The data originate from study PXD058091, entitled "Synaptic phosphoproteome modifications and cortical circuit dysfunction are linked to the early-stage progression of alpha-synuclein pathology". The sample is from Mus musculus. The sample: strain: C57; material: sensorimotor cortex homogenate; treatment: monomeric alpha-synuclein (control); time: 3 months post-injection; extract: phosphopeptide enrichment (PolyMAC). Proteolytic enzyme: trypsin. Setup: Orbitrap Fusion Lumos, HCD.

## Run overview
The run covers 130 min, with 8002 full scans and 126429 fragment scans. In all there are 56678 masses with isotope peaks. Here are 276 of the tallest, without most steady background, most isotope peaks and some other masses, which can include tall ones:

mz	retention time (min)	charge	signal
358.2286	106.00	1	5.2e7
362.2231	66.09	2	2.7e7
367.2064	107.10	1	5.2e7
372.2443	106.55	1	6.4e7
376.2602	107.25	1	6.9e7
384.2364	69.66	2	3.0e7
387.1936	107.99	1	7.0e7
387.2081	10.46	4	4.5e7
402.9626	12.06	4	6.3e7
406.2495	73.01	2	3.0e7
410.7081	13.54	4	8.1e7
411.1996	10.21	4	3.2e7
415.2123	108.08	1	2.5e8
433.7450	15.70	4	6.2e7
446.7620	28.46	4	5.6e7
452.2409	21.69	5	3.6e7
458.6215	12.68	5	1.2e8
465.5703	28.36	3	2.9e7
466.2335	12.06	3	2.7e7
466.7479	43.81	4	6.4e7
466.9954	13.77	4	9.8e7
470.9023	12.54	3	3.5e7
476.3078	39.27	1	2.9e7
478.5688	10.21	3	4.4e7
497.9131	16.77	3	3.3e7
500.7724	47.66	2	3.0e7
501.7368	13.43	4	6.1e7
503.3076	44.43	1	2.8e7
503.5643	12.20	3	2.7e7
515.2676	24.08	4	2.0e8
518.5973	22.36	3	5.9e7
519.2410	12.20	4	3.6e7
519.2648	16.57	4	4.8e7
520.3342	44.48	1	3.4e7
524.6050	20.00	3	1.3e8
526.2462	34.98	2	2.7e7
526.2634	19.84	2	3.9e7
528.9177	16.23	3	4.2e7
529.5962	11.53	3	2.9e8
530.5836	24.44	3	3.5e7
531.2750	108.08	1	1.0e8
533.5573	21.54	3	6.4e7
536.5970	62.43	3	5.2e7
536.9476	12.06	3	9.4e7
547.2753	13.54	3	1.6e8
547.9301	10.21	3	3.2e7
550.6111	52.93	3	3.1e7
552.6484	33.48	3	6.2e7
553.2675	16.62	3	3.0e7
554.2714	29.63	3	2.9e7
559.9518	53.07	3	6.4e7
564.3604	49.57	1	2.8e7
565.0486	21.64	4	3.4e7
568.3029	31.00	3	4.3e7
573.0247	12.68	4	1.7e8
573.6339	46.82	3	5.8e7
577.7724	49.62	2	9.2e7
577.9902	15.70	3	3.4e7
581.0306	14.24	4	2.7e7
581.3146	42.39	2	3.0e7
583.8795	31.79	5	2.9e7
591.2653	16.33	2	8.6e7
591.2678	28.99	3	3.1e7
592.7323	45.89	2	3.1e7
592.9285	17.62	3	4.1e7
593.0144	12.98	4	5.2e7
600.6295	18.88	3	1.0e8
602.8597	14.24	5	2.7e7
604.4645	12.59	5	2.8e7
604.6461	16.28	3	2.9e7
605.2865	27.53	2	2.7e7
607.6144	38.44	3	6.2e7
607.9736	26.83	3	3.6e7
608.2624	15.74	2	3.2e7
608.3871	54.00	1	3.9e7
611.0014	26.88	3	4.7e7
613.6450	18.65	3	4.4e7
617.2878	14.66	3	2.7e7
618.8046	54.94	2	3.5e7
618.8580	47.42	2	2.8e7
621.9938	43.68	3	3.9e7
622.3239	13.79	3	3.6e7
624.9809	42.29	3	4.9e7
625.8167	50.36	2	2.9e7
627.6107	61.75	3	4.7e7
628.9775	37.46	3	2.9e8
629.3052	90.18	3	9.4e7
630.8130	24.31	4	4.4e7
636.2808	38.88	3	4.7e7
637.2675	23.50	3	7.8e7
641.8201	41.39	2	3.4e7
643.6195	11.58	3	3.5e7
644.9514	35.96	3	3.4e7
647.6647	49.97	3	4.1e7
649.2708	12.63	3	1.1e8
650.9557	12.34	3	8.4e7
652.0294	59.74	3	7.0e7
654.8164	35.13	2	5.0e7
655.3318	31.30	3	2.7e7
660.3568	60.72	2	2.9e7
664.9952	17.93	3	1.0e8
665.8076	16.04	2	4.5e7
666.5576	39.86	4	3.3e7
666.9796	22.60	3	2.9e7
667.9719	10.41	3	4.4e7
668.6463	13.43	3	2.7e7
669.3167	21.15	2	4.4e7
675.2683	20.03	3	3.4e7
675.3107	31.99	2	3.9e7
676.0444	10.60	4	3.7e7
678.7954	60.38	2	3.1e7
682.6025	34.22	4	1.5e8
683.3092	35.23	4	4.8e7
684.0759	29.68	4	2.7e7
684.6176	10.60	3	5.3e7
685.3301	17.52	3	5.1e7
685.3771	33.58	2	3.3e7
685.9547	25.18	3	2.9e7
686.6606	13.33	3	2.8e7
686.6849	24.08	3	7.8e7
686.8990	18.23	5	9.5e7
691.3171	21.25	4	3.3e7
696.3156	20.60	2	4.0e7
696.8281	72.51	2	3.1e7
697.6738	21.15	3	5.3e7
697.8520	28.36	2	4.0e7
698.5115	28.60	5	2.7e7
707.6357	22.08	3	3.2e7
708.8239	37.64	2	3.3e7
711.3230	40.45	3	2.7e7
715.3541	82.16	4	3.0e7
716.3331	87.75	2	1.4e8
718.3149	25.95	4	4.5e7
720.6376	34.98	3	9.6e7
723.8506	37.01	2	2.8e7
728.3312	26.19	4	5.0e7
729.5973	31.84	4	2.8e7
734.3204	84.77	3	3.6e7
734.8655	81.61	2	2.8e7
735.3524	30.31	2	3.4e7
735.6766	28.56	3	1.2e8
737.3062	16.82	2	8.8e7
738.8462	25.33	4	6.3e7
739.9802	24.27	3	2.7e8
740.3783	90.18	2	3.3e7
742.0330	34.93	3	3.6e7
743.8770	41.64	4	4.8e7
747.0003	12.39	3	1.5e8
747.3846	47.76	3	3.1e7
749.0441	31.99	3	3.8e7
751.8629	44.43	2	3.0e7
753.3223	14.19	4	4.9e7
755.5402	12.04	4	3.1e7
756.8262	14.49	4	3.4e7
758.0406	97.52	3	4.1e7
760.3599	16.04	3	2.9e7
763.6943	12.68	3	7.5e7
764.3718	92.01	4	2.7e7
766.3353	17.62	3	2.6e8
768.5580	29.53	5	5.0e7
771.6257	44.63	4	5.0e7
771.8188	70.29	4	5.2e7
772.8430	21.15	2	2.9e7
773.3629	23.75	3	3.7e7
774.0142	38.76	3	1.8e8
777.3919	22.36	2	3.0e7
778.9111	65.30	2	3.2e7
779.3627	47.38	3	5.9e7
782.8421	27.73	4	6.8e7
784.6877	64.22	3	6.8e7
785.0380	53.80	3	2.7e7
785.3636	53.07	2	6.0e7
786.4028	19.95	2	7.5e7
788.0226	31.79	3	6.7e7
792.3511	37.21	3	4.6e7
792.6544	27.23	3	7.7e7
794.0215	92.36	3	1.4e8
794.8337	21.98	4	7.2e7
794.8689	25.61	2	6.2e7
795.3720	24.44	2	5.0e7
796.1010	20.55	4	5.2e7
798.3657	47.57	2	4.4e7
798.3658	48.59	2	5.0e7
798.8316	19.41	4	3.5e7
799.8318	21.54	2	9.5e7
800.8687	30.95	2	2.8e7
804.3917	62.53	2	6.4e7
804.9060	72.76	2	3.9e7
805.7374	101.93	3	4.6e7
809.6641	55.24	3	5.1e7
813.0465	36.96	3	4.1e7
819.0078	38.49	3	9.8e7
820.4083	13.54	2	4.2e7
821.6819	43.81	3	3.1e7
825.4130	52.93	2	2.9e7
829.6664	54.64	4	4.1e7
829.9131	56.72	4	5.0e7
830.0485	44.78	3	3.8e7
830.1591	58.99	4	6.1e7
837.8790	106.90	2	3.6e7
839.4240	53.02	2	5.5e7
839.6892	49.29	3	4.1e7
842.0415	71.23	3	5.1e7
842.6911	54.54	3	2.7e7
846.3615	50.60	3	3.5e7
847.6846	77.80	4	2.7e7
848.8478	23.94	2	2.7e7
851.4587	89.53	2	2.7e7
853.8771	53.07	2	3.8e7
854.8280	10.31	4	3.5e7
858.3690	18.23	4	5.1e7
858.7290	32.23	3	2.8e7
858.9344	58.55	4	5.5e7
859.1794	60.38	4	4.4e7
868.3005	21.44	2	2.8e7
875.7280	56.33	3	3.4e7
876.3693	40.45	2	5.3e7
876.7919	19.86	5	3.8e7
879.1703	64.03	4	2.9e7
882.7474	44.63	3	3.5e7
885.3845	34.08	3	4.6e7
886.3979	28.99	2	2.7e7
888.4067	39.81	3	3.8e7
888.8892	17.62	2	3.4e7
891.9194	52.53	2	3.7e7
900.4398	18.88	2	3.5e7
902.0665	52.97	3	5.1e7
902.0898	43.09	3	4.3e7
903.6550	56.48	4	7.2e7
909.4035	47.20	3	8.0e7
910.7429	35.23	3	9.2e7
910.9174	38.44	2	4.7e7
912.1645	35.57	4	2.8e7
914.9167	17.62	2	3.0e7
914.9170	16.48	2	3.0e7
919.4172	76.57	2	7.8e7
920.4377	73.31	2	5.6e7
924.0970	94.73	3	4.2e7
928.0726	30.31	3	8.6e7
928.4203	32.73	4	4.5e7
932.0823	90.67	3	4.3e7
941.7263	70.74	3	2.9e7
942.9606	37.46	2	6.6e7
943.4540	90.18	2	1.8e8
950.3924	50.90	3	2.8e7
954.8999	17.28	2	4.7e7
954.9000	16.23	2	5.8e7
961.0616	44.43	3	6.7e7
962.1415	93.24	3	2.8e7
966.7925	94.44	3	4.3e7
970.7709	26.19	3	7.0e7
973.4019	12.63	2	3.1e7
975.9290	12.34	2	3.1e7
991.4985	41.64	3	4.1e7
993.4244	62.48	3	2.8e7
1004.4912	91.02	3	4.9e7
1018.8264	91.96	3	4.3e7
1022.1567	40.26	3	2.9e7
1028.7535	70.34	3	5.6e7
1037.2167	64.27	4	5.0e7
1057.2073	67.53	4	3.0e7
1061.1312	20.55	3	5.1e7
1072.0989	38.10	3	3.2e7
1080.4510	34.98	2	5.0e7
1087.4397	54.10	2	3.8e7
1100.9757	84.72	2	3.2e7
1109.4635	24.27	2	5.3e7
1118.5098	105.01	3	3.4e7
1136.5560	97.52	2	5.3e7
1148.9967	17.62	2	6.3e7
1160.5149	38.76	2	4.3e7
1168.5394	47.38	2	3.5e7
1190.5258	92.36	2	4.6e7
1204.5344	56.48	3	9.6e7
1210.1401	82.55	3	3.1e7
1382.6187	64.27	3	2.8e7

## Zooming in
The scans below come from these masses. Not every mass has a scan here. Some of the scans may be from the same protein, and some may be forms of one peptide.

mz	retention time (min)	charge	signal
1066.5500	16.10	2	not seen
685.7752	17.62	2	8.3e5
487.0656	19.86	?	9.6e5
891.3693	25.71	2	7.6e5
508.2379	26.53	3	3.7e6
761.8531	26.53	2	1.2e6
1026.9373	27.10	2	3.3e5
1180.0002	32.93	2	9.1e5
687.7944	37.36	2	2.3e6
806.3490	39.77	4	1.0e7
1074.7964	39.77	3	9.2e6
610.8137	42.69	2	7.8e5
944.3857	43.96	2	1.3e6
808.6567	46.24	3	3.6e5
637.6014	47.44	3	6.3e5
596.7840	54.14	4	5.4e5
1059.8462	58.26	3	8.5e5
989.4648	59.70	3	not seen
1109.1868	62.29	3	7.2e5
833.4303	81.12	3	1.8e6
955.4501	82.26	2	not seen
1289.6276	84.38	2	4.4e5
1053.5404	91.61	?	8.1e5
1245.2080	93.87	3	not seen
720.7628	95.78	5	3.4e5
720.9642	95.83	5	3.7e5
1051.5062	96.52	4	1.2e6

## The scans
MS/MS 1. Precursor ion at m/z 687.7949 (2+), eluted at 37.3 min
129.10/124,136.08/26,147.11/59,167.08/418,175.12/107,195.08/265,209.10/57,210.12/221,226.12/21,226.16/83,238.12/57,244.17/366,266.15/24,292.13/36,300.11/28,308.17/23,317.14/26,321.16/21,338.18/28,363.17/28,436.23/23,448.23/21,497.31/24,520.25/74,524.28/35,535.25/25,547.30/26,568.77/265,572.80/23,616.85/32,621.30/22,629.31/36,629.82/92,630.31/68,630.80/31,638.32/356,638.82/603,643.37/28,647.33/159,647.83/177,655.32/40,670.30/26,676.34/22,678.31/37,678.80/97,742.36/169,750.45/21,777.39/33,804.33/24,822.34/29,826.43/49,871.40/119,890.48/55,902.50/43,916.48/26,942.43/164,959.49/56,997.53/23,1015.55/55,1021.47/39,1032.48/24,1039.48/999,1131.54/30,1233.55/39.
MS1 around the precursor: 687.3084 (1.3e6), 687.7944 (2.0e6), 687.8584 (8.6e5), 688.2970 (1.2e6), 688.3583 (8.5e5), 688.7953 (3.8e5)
Call: AS[Phospho]PPAESMSVYR (near certain, 99%)
From: Protein TANC2 (Tanc2, A2A690)
Explained peaks:
ion	m/z
y9	1039.48
y10 2+	568.77
y6	742.36
y8	942.43
y7	871.40
y1	175.12
y9 2+	520.25
b3-H3PO4	238.12
y5	655.32
y9-H2O	1021.47
y4	524.28
y6-NH3 2+	363.17
y2	338.18
immonium Y	136.08
b6-H3PO4	535.25
int PPA	266.15
y2-NH3	321.16

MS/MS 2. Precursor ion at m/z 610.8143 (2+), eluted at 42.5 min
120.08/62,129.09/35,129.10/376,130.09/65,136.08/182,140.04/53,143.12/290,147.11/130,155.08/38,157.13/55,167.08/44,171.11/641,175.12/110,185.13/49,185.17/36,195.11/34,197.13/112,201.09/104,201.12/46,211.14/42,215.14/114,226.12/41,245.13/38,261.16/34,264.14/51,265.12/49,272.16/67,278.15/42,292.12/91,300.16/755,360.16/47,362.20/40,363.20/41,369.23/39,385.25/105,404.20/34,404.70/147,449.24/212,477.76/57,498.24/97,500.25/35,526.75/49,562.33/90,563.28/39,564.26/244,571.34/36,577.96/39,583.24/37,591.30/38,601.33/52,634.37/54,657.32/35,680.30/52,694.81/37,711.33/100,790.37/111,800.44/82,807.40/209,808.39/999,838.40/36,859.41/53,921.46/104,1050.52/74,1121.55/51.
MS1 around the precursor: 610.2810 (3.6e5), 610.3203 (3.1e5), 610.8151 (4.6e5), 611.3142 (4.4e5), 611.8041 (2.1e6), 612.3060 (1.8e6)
Call: VAEIPFN[Deamidated]STNK (near certain, 99%)
From: Sodium/potassium-transporting ATPase subunit alpha-3 (Atp1a3, Q6PIC6) (or a close relative)
Explained peaks:
ion	m/z
y7	808.39
b3	300.16
b2	171.11
y1-H2O	129.10
a2	143.12
y5	564.26
y4	449.24
y7 2+	404.70
y1	147.11
y7-H2O	790.37
int AE	201.09
y8	921.46
y6	711.33
y9	1050.52
a3	272.16
y1-NH3	130.09
immonium F	120.08
b8	859.41
y10	1121.55
int PFN[Deamidated]	360.16
int IP	211.14
y3	362.20
int PF	245.13
y2	261.16

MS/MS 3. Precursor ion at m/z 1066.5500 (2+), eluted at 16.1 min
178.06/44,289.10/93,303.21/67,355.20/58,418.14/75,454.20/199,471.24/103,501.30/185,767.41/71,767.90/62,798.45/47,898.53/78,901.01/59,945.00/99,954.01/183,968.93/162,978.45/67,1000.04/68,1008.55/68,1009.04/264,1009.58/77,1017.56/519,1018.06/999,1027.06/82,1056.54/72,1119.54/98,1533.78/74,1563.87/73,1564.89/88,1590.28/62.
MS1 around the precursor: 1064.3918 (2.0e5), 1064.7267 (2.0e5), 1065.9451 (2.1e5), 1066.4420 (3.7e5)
Call: not identified

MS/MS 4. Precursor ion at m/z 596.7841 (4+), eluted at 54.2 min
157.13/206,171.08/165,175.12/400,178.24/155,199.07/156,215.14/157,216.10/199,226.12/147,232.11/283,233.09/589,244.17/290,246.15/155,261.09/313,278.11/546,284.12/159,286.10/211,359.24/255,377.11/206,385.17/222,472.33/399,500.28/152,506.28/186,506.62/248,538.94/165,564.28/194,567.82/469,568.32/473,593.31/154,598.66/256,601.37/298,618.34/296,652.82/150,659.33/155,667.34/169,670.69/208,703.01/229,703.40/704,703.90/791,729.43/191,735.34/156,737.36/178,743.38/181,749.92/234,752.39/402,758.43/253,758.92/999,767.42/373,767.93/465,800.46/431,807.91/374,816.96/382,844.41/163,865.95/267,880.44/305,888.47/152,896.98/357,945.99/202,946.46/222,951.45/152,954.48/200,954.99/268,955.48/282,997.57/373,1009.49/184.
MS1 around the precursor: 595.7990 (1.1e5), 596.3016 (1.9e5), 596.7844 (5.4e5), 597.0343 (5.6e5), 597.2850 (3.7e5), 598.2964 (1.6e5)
Call: YNTDC[Carbamidomethyl]VQGLTHS[Phospho]KAQEILAR (very likely, 95%)
From: Sodium/potassium-transporting ATPase subunit alpha-3 (Atp1a3, Q6PIC6)
Explained peaks:
ion	m/z
y13-H3PO4 2+ isotope	703.90
y13-H3PO4 2+	703.40
b2	278.11
y10-H3PO4 2+ isotope	568.32
y10-H3PO4 2+	567.82
y7	800.46
y13 2+	752.39
y1	175.12
y4	472.33
y15-H3PO4 2+	816.96
y14-NH3 2+	807.91
y9-H3PO4	997.57
y14-H3PO4 2+	767.42
y16-H3PO4 2+	896.98
b2-NH3	261.09
y5	601.37
y11-H3PO4 2+	618.34
y15 2+	865.95
y3	359.24
y18 3+	703.01
int TDC[Carbamidomethyl]	377.11
y17-H3PO4 2+	954.48
int NT	216.10
y6	729.43
y13-H2O 2+	743.38
y11 2+	667.34
int LT	215.14
y2	246.15

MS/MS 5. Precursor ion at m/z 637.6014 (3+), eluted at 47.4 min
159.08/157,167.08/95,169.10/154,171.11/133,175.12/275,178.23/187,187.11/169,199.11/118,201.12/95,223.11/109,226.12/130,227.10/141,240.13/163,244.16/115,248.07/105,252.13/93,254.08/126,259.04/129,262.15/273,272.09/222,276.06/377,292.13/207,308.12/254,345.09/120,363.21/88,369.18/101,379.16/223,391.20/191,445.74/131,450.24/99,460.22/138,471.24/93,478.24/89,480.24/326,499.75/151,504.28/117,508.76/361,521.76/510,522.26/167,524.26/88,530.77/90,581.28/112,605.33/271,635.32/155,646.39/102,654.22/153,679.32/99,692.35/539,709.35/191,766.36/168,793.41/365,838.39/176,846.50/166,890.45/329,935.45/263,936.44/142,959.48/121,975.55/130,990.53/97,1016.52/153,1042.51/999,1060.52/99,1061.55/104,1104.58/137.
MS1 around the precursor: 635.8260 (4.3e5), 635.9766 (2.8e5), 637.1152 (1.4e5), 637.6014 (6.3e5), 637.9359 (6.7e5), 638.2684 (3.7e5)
Call: DC[Carbamidomethyl]SYGAVTS[Phospho]PTSTLESR (near certain, 98%)
From: Protein TANC2 (Tanc2, A2A690)
Explained peaks:
ion	m/z
y6	692.35
b2	276.06
y7	793.41
y8	890.45
y9-H3PO4 2+	480.24
y1	175.12
y2	262.15
y5	605.33
int SYG	308.12
int SYGA	379.16
int YGA	292.13
y3	391.20
b6	654.22
y8 2+	445.74
y9-H3PO4	959.48
b3-H2O	345.09
y4	504.28
a2	248.07
y10-H3PO4	1060.52
y10-H3PO4 2+	530.77

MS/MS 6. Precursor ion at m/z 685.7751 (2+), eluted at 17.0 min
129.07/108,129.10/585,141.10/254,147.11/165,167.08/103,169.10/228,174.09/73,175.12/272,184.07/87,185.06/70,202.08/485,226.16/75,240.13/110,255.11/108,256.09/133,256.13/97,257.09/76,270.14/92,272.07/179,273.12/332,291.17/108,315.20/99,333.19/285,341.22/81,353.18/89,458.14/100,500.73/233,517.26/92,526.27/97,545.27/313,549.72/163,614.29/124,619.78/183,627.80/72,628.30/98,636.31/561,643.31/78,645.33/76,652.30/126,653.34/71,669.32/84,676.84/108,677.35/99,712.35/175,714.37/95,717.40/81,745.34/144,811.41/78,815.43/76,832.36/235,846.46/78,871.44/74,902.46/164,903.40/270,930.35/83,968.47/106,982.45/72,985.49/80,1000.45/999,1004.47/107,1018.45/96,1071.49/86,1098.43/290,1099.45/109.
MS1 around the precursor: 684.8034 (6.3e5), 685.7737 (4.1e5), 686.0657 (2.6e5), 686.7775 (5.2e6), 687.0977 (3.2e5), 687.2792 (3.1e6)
Call: NSAPASMS[Phospho]PDGTR (near certain, 99%)
From: Dedicator of cytokinesis protein 4 (Dock4, P59764)
Explained peaks:
ion	m/z
y10-H3PO4	1000.45
b2	202.08
b3	273.12
y5	545.27
y10	1098.43
y3	333.19
y1	175.12
y9-H3PO4	903.40
int AP-CO	141.10
y8-H3PO4	832.36
y10-H3PO4 2+	500.73
int AP	169.10
y10 2+	549.72
y7-H3PO4	745.34
b3-NH3	256.09
y6-H3PO4	614.29
int APA	240.13
b3-H2O	255.11
int SAP	256.13
b2-H2O	184.07
y11-H3PO4	1071.49
y8	930.35
a2	174.09
b2-NH3	185.06

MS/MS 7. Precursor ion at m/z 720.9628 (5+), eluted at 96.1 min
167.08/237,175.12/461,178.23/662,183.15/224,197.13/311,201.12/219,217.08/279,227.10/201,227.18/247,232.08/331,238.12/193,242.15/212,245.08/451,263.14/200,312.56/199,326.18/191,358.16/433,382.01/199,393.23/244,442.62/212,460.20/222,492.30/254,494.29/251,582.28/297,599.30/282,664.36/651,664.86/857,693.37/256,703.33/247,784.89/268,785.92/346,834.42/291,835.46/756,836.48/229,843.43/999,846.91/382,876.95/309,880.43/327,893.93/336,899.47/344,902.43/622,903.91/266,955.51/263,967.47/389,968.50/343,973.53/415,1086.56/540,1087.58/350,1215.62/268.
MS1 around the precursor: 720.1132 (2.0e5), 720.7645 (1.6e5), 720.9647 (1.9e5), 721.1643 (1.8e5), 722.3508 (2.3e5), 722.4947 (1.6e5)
Call: AC[Carbamidomethyl]VIHGTDLKDFTSEQIDEILQN[Deamidated]HTEIVFAR (toss-up, 45%); AC[Carbamidomethyl]VIHGTDLKDFTSEQIDEILQ[Deamidated]NHTEIVFAR (toss-up, 40%)
From: Sodium/potassium-transporting ATPase subunit alpha-3 (Atp1a3, Q6PIC6)
Explained peaks (first sequence):
ion	m/z
y14 2+	843.43
y11 2+	664.86
y7	835.46
y1	175.12
int IDE	358.16
b9	967.47
y13 2+	785.92
b2	232.08
y14-H2O 2+	834.42
y10-H2O 2+	599.30
y10	1215.62
y8-NH3	955.51
y4	492.30
y3	393.23

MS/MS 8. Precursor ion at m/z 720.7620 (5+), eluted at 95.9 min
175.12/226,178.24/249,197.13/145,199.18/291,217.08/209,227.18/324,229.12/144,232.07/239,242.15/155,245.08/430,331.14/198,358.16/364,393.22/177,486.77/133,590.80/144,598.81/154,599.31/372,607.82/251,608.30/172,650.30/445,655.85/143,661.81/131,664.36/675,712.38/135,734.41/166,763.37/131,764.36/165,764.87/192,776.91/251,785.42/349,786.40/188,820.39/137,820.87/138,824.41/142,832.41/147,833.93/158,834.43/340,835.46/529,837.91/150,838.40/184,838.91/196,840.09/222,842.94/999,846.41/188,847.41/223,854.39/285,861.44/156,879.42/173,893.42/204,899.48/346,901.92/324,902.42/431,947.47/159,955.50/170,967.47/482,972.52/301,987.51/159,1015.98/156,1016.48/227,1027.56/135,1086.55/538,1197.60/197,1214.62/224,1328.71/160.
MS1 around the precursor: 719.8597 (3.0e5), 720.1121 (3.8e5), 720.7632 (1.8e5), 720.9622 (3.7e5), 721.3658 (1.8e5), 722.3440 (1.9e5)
Call: AC[Carbamidomethyl]VIHGTDLKDFTSEQIDEILQNHTEIVFAR (near certain, 99%)
From: Sodium/potassium-transporting ATPase subunit alpha-3 (Atp1a3, Q6PIC6)
Explained peaks:
ion	m/z
y14 2+	842.94
y11 2+	664.36
y9	1086.55
y7	835.46
b9	967.47
b16 2+ isotope	902.42
int DE	245.08
y10-NH3 2+	599.31
int IDE	358.16
y13 2+	785.42
y15 2+	899.48
y14-NH3 2+	834.43
int IL	227.18
b16 2+	901.92
y8	972.52
int IL-CO	199.18
b8	854.39
y13-NH3 2+	776.91
y10 2+	607.82
b2	232.07
b18 2+ isotope	1016.48
y1	175.12
y10	1214.62
int TD	217.08
b16-NH3 2+	893.42
b3	331.14
y10-NH3	1197.60
b14-NH3 2+	764.87
y3	393.22
y8-NH3	955.50
y6	734.41
b14-H2O 2+	764.36
y14-H2O 2+	833.93
b18 2+	1015.98
int QI	242.15
y10-H2O 2+	598.81
b15 2+	837.91
int DL	229.12
y11-NH3 2+	655.85
y12-NH3 2+	712.38
y8 2+	486.77

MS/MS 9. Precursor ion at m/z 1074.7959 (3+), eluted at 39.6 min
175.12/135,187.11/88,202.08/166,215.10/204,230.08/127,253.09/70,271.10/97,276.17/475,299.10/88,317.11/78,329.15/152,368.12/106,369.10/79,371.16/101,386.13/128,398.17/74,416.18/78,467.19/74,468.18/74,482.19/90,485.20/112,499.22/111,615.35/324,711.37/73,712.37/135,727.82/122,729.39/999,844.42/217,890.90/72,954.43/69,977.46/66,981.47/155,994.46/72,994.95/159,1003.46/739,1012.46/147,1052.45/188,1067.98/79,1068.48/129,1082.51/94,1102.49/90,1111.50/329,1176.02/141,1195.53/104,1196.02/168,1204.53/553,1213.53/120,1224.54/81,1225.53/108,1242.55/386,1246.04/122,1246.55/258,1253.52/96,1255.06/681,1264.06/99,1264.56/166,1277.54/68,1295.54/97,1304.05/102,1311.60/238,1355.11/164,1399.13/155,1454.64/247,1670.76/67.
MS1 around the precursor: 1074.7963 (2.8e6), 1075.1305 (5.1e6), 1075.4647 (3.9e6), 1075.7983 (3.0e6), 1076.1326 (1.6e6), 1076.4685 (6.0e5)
Call: VDNSSLTGESEPQTRS[Phospho]PDC[Carbamidomethyl]THDNPLETR (very likely, 95%); VDNSSLTGESEPQT[Phospho]RSPDC[Carbamidomethyl]THDNPLETR (long shot, 5%)
From: Sodium/potassium-transporting ATPase subunit alpha-3 (Atp1a3, Q6PIC6)
Explained peaks (first sequence):
ion	m/z
y6	729.39
y17-H3PO4 2+	1003.46
y22-H3PO4 2+	1255.06
y21-H3PO4 2+	1204.53
y2	276.17
y10	1242.55
y19-H3PO4 2+	1111.50
y5	615.35
y12	1454.64
y23-H3PO4 2+	1311.60
y7	844.42
b2	215.10
y17 2+	1052.45
int NS	202.08
y24-H3PO4 2+	1355.11
y8	981.47
b3	329.15
y20-H3PO4 2+	1176.02
y1	175.12
y6-NH3	712.37
y18-H3PO4 2+ isotope	1068.48
int DN	230.08
y12 2+	727.82
b5-H2O	485.20
y10-NH3	1225.53
y22 2+	1304.05
y21 2+	1253.52
y9	1082.51
int DNS-H2O	299.10
a2	187.11
y10-H2O	1224.54
y18-H3PO4 2+	1067.98
b4	416.18
int DNS	317.11
b4-H2O	398.17
y6-H2O	711.37
y15-H3PO4 2+	890.90
int HD	253.09
b16-H3PO4	1670.76

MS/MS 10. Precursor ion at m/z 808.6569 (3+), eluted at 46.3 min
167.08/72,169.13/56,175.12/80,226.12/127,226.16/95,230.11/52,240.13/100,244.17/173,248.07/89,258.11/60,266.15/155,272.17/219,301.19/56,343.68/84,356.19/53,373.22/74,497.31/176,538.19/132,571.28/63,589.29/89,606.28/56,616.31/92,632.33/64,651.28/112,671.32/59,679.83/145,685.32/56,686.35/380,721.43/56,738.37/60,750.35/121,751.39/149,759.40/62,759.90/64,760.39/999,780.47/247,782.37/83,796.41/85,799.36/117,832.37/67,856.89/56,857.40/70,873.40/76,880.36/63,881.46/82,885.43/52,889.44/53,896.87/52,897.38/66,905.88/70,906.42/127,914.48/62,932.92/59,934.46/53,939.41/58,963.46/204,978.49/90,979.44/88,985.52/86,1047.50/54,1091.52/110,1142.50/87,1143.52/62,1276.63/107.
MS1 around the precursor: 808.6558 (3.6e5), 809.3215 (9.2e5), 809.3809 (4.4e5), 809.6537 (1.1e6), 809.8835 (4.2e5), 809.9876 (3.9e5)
Call: SC[Carbamidomethyl]DELS[Phospho]PVS[Phospho]PTQGGYPSEPTR (likely, 80%); SC[Carbamidomethyl]DELS[Phospho]PVSPT[Phospho]QGGYPSEPTR (long shot, 5%)
From: Protein TANC2 (Tanc2, A2A690)
Explained peaks (first sequence):
ion	m/z
y6	686.35
y9	963.46
y13-H3PO4 2+	679.83
y8	906.42
y10	1091.52
y5	589.29
b2	248.07
y6 2+	343.68
y1	175.12
y3	373.22
y7-NH3	832.37
y5-H2O	571.28
y3-NH3	356.19

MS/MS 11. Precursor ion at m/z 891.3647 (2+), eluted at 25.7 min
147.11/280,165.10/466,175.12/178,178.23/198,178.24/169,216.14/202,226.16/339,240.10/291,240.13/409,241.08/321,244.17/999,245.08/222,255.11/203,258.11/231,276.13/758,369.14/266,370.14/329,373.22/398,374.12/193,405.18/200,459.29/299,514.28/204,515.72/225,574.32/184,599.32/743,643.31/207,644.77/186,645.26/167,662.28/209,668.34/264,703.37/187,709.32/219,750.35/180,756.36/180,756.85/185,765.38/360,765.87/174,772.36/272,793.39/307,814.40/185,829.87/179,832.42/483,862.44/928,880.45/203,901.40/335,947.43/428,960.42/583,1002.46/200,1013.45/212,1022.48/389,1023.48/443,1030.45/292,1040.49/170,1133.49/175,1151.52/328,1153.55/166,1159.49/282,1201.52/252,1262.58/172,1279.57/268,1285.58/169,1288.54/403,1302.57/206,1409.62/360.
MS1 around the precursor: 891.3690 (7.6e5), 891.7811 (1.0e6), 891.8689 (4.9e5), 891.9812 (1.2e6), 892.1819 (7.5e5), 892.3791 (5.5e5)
Call: FQEQEC[Carbamidomethyl]PPS[Phospho]PEPTR (near certain, 99%)
From: Ras-related protein R-Ras2 (Rras2, P62071)
Explained peaks:
ion	m/z
y8-H3PO4	862.44
b2	276.13
y5	599.32
y8	960.42
y9-H3PO4 isotope	1023.48
y3	373.22
y9-H3PO4	1022.48
y7-H3PO4	765.38
y10-H3PO4	1151.52
y11-H3PO4	1279.57
y6-H3PO4	668.34
b5	662.28
b3	405.18
y1	175.12
b5-NH3	645.26

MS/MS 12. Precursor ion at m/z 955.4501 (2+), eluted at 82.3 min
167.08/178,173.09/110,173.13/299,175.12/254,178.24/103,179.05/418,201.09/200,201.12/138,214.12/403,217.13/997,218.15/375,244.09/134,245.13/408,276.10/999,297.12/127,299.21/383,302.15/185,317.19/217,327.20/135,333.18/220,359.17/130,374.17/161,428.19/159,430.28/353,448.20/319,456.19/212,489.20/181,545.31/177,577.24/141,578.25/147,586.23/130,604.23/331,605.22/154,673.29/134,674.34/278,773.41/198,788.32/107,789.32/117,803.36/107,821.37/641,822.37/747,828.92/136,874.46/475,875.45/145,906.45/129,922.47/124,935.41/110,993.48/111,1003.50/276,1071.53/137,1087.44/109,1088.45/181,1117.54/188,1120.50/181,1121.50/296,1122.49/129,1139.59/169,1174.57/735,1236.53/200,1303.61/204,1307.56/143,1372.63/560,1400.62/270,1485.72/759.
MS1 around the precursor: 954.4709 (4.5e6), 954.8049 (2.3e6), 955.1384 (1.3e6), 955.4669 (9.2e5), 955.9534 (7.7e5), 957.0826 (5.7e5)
Call: GVGIIS[Phospho]EGNETVEDIAAR (near certain, 99%)
From: Sodium/potassium-transporting ATPase subunit alpha-3 (Atp1a3, Q6PIC6) (or a close relative)
Explained peaks:
ion	m/z
y14-H3PO4	1485.72
y11	1174.57
y13-H3PO4	1372.63
y8	874.46
b3	214.12
a4	299.21
y4	430.28
y6	674.34
y9	1003.50
y1	175.12
y3	317.19
y12	1303.61
y7	773.41
y10	1117.54
y5	545.31
b4	327.20
precursor-H3PO4 2+	906.45

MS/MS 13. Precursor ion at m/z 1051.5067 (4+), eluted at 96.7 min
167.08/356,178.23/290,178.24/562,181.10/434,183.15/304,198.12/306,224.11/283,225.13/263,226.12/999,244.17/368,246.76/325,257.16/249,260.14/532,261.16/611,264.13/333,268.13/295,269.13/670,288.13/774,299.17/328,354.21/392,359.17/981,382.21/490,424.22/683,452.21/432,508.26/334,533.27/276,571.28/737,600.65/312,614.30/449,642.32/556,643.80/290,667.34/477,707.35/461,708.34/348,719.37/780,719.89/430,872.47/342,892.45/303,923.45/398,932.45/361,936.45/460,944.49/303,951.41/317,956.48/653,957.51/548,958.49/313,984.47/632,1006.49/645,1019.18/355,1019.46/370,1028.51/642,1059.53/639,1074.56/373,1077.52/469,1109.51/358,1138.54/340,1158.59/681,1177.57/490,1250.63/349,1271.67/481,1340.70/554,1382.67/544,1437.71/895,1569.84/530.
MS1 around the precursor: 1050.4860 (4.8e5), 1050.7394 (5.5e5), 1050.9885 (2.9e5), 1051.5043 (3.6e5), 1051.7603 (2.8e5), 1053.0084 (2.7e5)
Call: TWAVS[Phospho]SVDTVLSPTSPGNLPQPESFSPPSSISNIAFYNK with an M+1 precursor (toss-up, 50%); TWAVS[Phospho]SVDTVLSPTSPGN[Deamidated]LPQPESFSPPSSISNIAFYNK (long shot, 15%); TWAVSS[Phospho]VDTVLSPTSPGNLPQPESFSPPSSISNIAFYNK with an M+1 precursor (long shot, 5%); TWAVSSVDTVLS[Phospho]PTSPGNLPQPESFSPPSSISNIAFYNK with an M+1 precursor (long shot, 5%)
From: Protein TANC2 (Tanc2, A2A690), if the peptide is right
Explained peaks (first sequence):
ion	m/z
b3	359.17
y13	1437.71
y13 2+	719.37
b2	288.13
y4	571.28
y3	424.22
int PGN	269.13
y8	956.48
b10-H3PO4	1028.51
y18-NH3 2+	984.47
y2	261.16
y5	642.32
y12	1340.70
a2	260.14
int PGNL	382.21
b6-H3PO4	614.30
int NIA	299.17

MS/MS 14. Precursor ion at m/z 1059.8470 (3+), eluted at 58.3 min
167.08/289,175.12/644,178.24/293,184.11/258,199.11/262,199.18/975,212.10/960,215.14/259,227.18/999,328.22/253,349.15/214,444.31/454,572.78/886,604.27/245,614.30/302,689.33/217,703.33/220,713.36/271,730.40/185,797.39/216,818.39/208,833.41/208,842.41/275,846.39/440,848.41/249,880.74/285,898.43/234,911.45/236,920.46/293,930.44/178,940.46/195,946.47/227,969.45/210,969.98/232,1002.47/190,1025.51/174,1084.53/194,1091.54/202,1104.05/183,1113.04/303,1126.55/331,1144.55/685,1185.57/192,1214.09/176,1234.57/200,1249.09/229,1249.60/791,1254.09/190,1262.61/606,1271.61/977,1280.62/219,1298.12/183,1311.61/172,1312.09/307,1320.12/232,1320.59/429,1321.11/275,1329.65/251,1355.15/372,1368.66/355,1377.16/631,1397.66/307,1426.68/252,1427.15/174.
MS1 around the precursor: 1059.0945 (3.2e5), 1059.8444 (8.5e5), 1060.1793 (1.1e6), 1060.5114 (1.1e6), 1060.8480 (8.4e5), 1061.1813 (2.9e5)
Call: LLTPNPGYGTQVGTSPAPTT[Phospho]PTEEEDLRR (very likely, 85%); LLTPNPGYGTQVGTSPAPT[Phospho]TPTEEEDLRR (long shot, 5%)
From: Mucolipin-1 (Mcoln1, Q99J21)
Explained peaks (first sequence):
ion	m/z
b2	227.18
a2	199.18
y9 2+	572.78
y9	1144.55
y1	175.12
y3	444.31
y14 2+	846.39
y9-H2O	1126.55
y10-H3PO4 2+	614.30
y12-H3PO4 2+	713.36
b3	328.22
int PGYGTQ	604.27
y24 2+	1320.12
y7	946.47
y14-H3PO4 2+	797.39
y22-NH3 2+	1234.57
y24-NH3 2+	1311.61

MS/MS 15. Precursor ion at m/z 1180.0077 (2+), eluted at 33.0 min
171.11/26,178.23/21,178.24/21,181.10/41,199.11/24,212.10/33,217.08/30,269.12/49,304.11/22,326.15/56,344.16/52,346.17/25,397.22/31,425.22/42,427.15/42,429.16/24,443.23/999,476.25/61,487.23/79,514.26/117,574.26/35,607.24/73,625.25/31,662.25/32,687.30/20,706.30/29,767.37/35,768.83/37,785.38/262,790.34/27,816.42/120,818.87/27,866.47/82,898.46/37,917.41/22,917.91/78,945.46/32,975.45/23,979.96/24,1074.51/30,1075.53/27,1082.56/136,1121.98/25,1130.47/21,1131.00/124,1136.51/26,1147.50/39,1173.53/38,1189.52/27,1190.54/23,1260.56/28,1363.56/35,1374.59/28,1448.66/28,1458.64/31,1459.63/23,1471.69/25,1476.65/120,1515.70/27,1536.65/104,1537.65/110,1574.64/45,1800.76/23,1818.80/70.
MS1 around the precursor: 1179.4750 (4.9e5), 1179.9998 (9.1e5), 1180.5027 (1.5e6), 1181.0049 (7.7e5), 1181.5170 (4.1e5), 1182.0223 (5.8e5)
Call: SESPTC[Carbamidomethyl]KS[Phospho]C[Carbamidomethyl]KSELPSSAPGGGGV (toss-up, 55%); SESPTC[Carbamidomethyl]KSC[Carbamidomethyl]KS[Phospho]ELPSSAPGGGGV (toss-up, 45%)
From: FXYD domain-containing ion transport regulator 7 (Fxyd7, P59648)
Explained peaks (first sequence):
ion	m/z
y6	443.23
y10	785.38
precursor-H3PO4 2+	1131.00
b13-H3PO4	1476.65
y7	514.26
int PTC[Carbamidomethyl]K	487.23
b17-H3PO4	1818.80
int PGGGG	326.15
int PGGG	269.12
b13	1574.64
int PT-H2O	181.10
b10-H3PO4	1147.50
y11	898.46
b12-H3PO4	1363.56
y10-H2O	767.37
int PGG	212.10
b6	662.25
b2	217.08
b7	790.34
int PT-CO	171.11
y5	346.17
y16-H3PO4	1471.69
int PT	199.11
b3	304.11

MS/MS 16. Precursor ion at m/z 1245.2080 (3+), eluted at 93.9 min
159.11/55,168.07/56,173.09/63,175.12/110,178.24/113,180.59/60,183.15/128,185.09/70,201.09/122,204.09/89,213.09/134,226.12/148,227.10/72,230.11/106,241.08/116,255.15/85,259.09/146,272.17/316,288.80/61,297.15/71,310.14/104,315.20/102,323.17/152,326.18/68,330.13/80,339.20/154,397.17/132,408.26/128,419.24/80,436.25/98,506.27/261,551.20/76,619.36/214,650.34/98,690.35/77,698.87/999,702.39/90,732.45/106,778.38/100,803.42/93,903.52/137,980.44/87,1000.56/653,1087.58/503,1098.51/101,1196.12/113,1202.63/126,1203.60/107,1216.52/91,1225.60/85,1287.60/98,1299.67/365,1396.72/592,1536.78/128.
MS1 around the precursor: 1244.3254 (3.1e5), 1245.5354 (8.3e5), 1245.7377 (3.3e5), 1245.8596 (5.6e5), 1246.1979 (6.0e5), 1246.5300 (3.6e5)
Call: AEEEEC[Carbamidomethyl]ENDGVGGSLLC[Carbamidomethyl]SYGT[Phospho]PPDSPGNLLSFPR (toss-up, 55%); AEEEEC[Carbamidomethyl]ENDGVGGSLLC[Carbamidomethyl]S[Phospho]YGTPPDSPGNLLSFPR (long shot, 15%); AEEEEC[Carbamidomethyl]ENDGVGGS[Phospho]LLC[Carbamidomethyl]SYGTPPDSPGNLLSFPR (long shot, 10%); AEEEEC[Carbamidomethyl]ENDGVGGSLLC[Carbamidomethyl]SY[Phospho]GTPPDSPGNLLSFPR (long shot, 10%)
From: Phosphatidylinositol 5-phosphate 4-kinase type-2 beta (Pip4k2b, Q80XI4)
Explained peaks (first sequence):
ion	m/z
y13 2+	698.87
y9	1000.56
y13	1396.72
y10	1087.58
y12	1299.67
y2	272.17
y4	506.27
y5	619.36
int EE	259.09
int PD	213.09
y15-H3PO4	1536.78
b2	201.09
int EE-H2O	241.08
y1	175.12
y6	732.45
int PPD	310.14
y12 2+	650.34
y2-NH3	255.15
b3	330.13
y3	419.24
y13-NH3 2+	690.35
int SP	185.09
a2	173.09

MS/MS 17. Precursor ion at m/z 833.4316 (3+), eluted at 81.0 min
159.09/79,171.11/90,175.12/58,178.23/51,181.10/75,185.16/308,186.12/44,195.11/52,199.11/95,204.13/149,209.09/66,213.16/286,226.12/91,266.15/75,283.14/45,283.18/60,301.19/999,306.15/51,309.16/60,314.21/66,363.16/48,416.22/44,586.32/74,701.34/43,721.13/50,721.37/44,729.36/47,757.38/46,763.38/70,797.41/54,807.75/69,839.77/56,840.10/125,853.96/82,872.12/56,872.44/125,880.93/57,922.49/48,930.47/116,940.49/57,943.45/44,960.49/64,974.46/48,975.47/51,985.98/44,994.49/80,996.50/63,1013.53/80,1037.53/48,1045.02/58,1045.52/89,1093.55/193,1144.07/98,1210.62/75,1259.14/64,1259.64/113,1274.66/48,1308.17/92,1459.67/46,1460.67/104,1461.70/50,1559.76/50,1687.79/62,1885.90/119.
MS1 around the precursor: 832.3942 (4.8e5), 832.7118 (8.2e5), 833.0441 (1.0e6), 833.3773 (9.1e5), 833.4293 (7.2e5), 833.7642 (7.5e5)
Call: VLTPTQVMNRPSSISWDGLDPGK (very likely, 90%)
From: Phosphatidylethanolamine-binding protein 1 (Pebp1, P70296)
Explained peaks:
ion	m/z
y3	301.19
a2	185.16
b2	213.16
y2	204.13
immonium W	159.09
y6	586.32
b3	314.21
y3-H2O	283.18
y9 isotope	975.47
y9	974.46
y2-H2O	186.12
y4	416.22
y7	701.34

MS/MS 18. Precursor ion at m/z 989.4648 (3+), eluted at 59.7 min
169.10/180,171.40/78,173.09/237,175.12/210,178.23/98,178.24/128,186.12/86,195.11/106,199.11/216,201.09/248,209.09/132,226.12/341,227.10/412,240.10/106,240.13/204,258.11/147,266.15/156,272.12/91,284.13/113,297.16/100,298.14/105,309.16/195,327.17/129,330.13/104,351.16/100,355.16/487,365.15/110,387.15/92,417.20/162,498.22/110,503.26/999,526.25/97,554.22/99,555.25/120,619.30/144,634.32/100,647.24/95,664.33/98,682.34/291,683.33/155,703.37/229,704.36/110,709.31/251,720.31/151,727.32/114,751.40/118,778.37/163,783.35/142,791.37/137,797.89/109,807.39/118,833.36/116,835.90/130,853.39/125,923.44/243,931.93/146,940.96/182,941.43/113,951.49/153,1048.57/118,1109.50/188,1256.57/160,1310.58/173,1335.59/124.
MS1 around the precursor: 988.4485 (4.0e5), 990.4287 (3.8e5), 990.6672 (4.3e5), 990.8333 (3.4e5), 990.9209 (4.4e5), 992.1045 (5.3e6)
Call: unknown

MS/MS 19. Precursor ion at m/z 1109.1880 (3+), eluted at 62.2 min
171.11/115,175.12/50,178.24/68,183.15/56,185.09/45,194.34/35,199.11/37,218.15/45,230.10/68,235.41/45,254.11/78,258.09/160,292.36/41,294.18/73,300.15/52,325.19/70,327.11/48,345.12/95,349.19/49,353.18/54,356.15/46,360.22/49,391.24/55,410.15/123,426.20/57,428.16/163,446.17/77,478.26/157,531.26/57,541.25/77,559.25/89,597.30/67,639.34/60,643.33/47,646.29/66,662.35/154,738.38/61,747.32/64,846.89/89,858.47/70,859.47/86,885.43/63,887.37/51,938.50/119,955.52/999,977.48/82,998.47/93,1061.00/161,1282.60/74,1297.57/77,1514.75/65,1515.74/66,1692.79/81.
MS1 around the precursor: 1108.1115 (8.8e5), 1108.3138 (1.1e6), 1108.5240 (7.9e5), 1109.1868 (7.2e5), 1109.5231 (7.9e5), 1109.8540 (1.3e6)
Call: ISPC[Carbamidomethyl]STLTSSTASPPASS[Phospho]PC[Carbamidomethyl]STLPPVSTNAAAK (long shot, 15%); ISPC[Carbamidomethyl]STLTSSTAS[Phospho]PPASSPC[Carbamidomethyl]STLPPVSTNAAAK (long shot, 15%); ISPC[Carbamidomethyl]STLTSSTASPPASSPC[Carbamidomethyl]S[Phospho]TLPPVSTNAAAK (long shot, 5%)
From: Protein TANC2 (Tanc2, A2A690), if the peptide is right
Explained peaks (first sequence):
ion	m/z
y10	955.52
y10 2+	478.26
y7	662.35
y10-NH3	938.50
int SPC[Carbamidomethyl]	345.12
int PC[Carbamidomethyl]STL	559.25
int PC[Carbamidomethyl]ST	446.17
int PPV	294.18
y9	858.47
b6	646.29
int ASPP	353.18
y4	360.22
int SPC[Carbamidomethyl]-H2O	327.11
y2	218.15

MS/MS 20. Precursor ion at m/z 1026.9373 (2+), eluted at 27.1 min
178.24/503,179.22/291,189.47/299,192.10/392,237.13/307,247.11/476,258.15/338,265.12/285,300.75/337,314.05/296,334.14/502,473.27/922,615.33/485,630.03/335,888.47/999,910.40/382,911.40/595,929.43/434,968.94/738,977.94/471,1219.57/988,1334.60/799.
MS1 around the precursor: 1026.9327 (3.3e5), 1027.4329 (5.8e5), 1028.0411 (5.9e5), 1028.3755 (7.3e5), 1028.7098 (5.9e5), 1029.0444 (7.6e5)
Call: YTS[Phospho]SSLDSEDC[Carbamidomethyl]RVPTQK (toss-up, 50%); YTSS[Phospho]SLDSEDC[Carbamidomethyl]RVPTQK (long shot, 15%); YT[Phospho]SSSLDSEDC[Carbamidomethyl]RVPTQK (long shot, 10%); YTSSS[Phospho]LDSEDC[Carbamidomethyl]RVPTQK (long shot, 10%)
From: Teneurin-2 (Tenm2, Q9WTS5)
Explained peaks (first sequence):
ion	m/z
y7	888.47
y10	1219.57
y4	473.27
y11	1334.60
b3-H3PO4	334.14
b2-H2O	247.11
precursor-H3PO4 2+	977.94
y2-NH3	258.15
a2	237.13

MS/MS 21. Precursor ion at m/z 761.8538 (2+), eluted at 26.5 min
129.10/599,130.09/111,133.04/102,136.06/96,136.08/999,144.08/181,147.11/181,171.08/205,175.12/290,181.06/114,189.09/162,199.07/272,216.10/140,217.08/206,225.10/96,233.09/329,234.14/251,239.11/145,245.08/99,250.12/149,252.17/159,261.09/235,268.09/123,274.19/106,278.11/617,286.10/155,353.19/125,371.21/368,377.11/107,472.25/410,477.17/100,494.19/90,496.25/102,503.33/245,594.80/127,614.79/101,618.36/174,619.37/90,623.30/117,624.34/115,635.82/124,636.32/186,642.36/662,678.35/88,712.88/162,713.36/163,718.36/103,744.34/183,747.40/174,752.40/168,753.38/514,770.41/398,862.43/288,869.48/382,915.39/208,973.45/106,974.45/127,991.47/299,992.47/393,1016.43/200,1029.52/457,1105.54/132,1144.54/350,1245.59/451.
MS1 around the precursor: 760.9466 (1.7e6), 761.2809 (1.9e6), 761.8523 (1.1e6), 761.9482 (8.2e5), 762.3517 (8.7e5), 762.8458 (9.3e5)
Call: YNTDC[Carbamidomethyl]VQGLTHSK (near certain, 99%)
From: Sodium/potassium-transporting ATPase subunit alpha-3 (Atp1a3, Q6PIC6)
Explained peaks:
ion	m/z
immonium Y	136.08
y6	642.36
b2	278.11
y1-H2O	129.10
y9	1029.52
y11	1245.59
y4	472.25
y7	770.41
y8	869.48
y3	371.21
y10	1144.54
int TD-H2O	199.07
y2	234.14
b2-NH3	261.09
int TD	217.08
y1	147.11
y7-H2O	752.40
int TD-CO	189.09
a2	250.12
int TH	239.11
int NT	216.10
y3-H2O	353.19
y11 2+	623.30
y6-H2O	624.34
y1-NH3	130.09
int TDC[Carbamidomethyl]	377.11
immonium C(cam)	133.04
y11-NH3 2+	614.79
b4-NH3	477.17
int HS	225.10
b4	494.19

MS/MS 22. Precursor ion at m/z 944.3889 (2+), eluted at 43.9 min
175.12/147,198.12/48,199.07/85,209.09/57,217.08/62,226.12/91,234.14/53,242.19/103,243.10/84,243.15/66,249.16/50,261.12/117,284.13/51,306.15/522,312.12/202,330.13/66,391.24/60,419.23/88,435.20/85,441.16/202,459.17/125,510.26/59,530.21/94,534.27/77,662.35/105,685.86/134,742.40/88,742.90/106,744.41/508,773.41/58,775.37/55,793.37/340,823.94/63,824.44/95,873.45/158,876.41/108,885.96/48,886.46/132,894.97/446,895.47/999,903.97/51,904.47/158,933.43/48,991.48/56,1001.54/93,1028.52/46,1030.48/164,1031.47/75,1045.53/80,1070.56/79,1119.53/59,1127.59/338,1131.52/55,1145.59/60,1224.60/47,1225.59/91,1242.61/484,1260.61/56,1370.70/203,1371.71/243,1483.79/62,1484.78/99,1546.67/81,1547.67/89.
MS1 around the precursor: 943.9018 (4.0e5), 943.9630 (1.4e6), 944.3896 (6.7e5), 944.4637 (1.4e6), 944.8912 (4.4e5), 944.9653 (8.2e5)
Call: [Acetyl]-AESEAETPGT[Phospho]PGEFESK (likely, 80%); [Acetyl]-AESEAET[Phospho]PGTPGEFESK (long shot, 10%)
From: Sulfotransferase 4A1 (Sult4a1, P63046)
Explained peaks (first sequence):
ion	m/z
y7	793.37
b3-H2O	312.12
b4-H2O	441.16
y10-H3PO4	1030.48
b4	459.17
y8-H3PO4	876.41
b5	530.21
b2	243.10
b3	330.13
y4	510.26
y7-H2O	775.37
y11-H3PO4	1131.52
y2	234.14
y9-H3PO4	933.43

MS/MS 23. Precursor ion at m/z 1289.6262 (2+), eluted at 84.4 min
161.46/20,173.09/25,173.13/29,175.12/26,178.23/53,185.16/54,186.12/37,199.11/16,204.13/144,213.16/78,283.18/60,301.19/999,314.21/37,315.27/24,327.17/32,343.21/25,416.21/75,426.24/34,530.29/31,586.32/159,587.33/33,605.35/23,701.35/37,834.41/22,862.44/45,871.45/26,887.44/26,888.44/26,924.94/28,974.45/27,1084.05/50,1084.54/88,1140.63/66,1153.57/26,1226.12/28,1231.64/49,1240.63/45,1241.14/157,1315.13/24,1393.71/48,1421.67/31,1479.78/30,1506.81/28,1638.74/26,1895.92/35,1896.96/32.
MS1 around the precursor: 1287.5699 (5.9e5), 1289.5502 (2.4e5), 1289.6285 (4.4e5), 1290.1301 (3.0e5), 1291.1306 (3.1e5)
Relative to scan 17, the neutral mass is about 79.96 Da heavier. Shared peaks include that scan's b2, b3, y2, y3, y4, y6, y7 and y9.
Call: VLTPTQVMNRPSS[Phospho]ISWDGLDPGK (toss-up, 55%); VLTPTQVMNRPS[Phospho]SISWDGLDPGK (toss-up, 40%)
From: Phosphatidylethanolamine-binding protein 1 (Pebp1, P70296)
Explained peaks (first sequence):
ion	m/z
y3	301.19
y6	586.32
y2	204.13
b2	213.16
y4	416.21
b10	1140.63
y3-H2O	283.18
a2	185.16
y20-H3PO4 2+	1084.05
b13-H3PO4	1393.71
precursor-H3PO4 2+	1240.63
y2-H2O	186.12
b3	314.21
y7	701.35
int PTQV	426.24
int PTQ	327.17
b14-H3PO4	1506.81
y9	974.45
y8 isotope	888.44
y8	887.44
int TP	199.11

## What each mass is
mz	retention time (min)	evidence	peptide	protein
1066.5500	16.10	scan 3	no label	-
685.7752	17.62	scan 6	NSAPASMS[Phospho]PDGTR	Dock4
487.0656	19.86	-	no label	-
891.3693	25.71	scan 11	FQEQEC[Carbamidomethyl]PPS[Phospho]PEPTR	Rras2
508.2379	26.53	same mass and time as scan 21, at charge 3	YNTDC[Carbamidomethyl]VQGLTHSK	Atp1a3
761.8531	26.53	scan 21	YNTDC[Carbamidomethyl]VQGLTHSK	Atp1a3
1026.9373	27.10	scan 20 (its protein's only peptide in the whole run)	YTS[Phospho]SSLDSEDC[Carbamidomethyl]RVPTQK (site uncertain)	Tenm2 (rests on one peptide)
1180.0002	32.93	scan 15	SESPTC[Carbamidomethyl]KS[Phospho]C[Carbamidomethyl]KSELPSSAPGGGGV (site uncertain)	Fxyd7
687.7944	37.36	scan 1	AS[Phospho]PPAESMSVYR	Tanc2
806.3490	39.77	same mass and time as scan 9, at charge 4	VDNSSLTGESEPQTRS[Phospho]PDC[Carbamidomethyl]THDNPLETR (site uncertain)	Atp1a3
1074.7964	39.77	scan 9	VDNSSLTGESEPQTRS[Phospho]PDC[Carbamidomethyl]THDNPLETR (site uncertain)	Atp1a3
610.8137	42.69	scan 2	VAEIPFN[Deamidated]STNK	Atp1a3 (or a close relative)
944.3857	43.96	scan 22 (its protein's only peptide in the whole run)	[Acetyl]-AESEAETPGT[Phospho]PGEFESK (site uncertain)	Sult4a1 (rests on one peptide)
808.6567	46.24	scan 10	SC[Carbamidomethyl]DELS[Phospho]PVS[Phospho]PTQGGYPSEPTR (site uncertain)	Tanc2
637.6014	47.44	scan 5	DC[Carbamidomethyl]SYGAVTS[Phospho]PTSTLESR	Tanc2
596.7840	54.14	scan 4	YNTDC[Carbamidomethyl]VQGLTHS[Phospho]KAQEILAR	Atp1a3
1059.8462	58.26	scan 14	LLTPNPGYGTQVGTSPAPTT[Phospho]PTEEEDLRR (site uncertain)	Mcoln1
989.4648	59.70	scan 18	no label	-
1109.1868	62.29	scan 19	ISPC[Carbamidomethyl]STLTSSTASPPASS[Phospho]PC[Carbamidomethyl]STLPPVSTNAAAK (only a guess)	Tanc2, if the peptide is right
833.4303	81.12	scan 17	VLTPTQVMNRPSSISWDGLDPGK	Pebp1
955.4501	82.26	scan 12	GVGIIS[Phospho]EGNETVEDIAAR	Atp1a3 (or a close relative)
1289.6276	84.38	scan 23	VLTPTQVMNRPSS[Phospho]ISWDGLDPGK (site uncertain)	Pebp1
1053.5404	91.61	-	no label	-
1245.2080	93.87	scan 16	AEEEEC[Carbamidomethyl]ENDGVGGSLLC[Carbamidomethyl]SYGT[Phospho]PPDSPGNLLSFPR (site uncertain)	Pip4k2b
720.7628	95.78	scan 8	AC[Carbamidomethyl]VIHGTDLKDFTSEQIDEILQNHTEIVFAR	Atp1a3
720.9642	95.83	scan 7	AC[Carbamidomethyl]VIHGTDLKDFTSEQIDEILQN[Deamidated]HTEIVFAR (site uncertain)	Atp1a3
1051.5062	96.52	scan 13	TWAVS[Phospho]SVDTVLSPTSPGNLPQPESFSPPSSISNIAFYNK with an M+1 precursor (only a guess)	Tanc2, if the peptide is right

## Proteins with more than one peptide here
- Scans 1, 5 and 10: 3 peptides of Protein TANC2 (Tanc2, A2A690). These scans cover residues 161-177, 1548-1559 and 1823-1843 of its 1994 residues. Scans 13 and 19 may belong here too.
- Scans 2, 4, 7, 8, 9, 12 and 21: 6 peptides of Sodium/potassium-transporting ATPase subunit alpha-3 (Atp1a3, Q6PIC6). These scans cover residues 45-64, 203-230, 467-477, 620-637 and 652-682 of its 1013 residues. 2 of the peptides could also come from a close relative.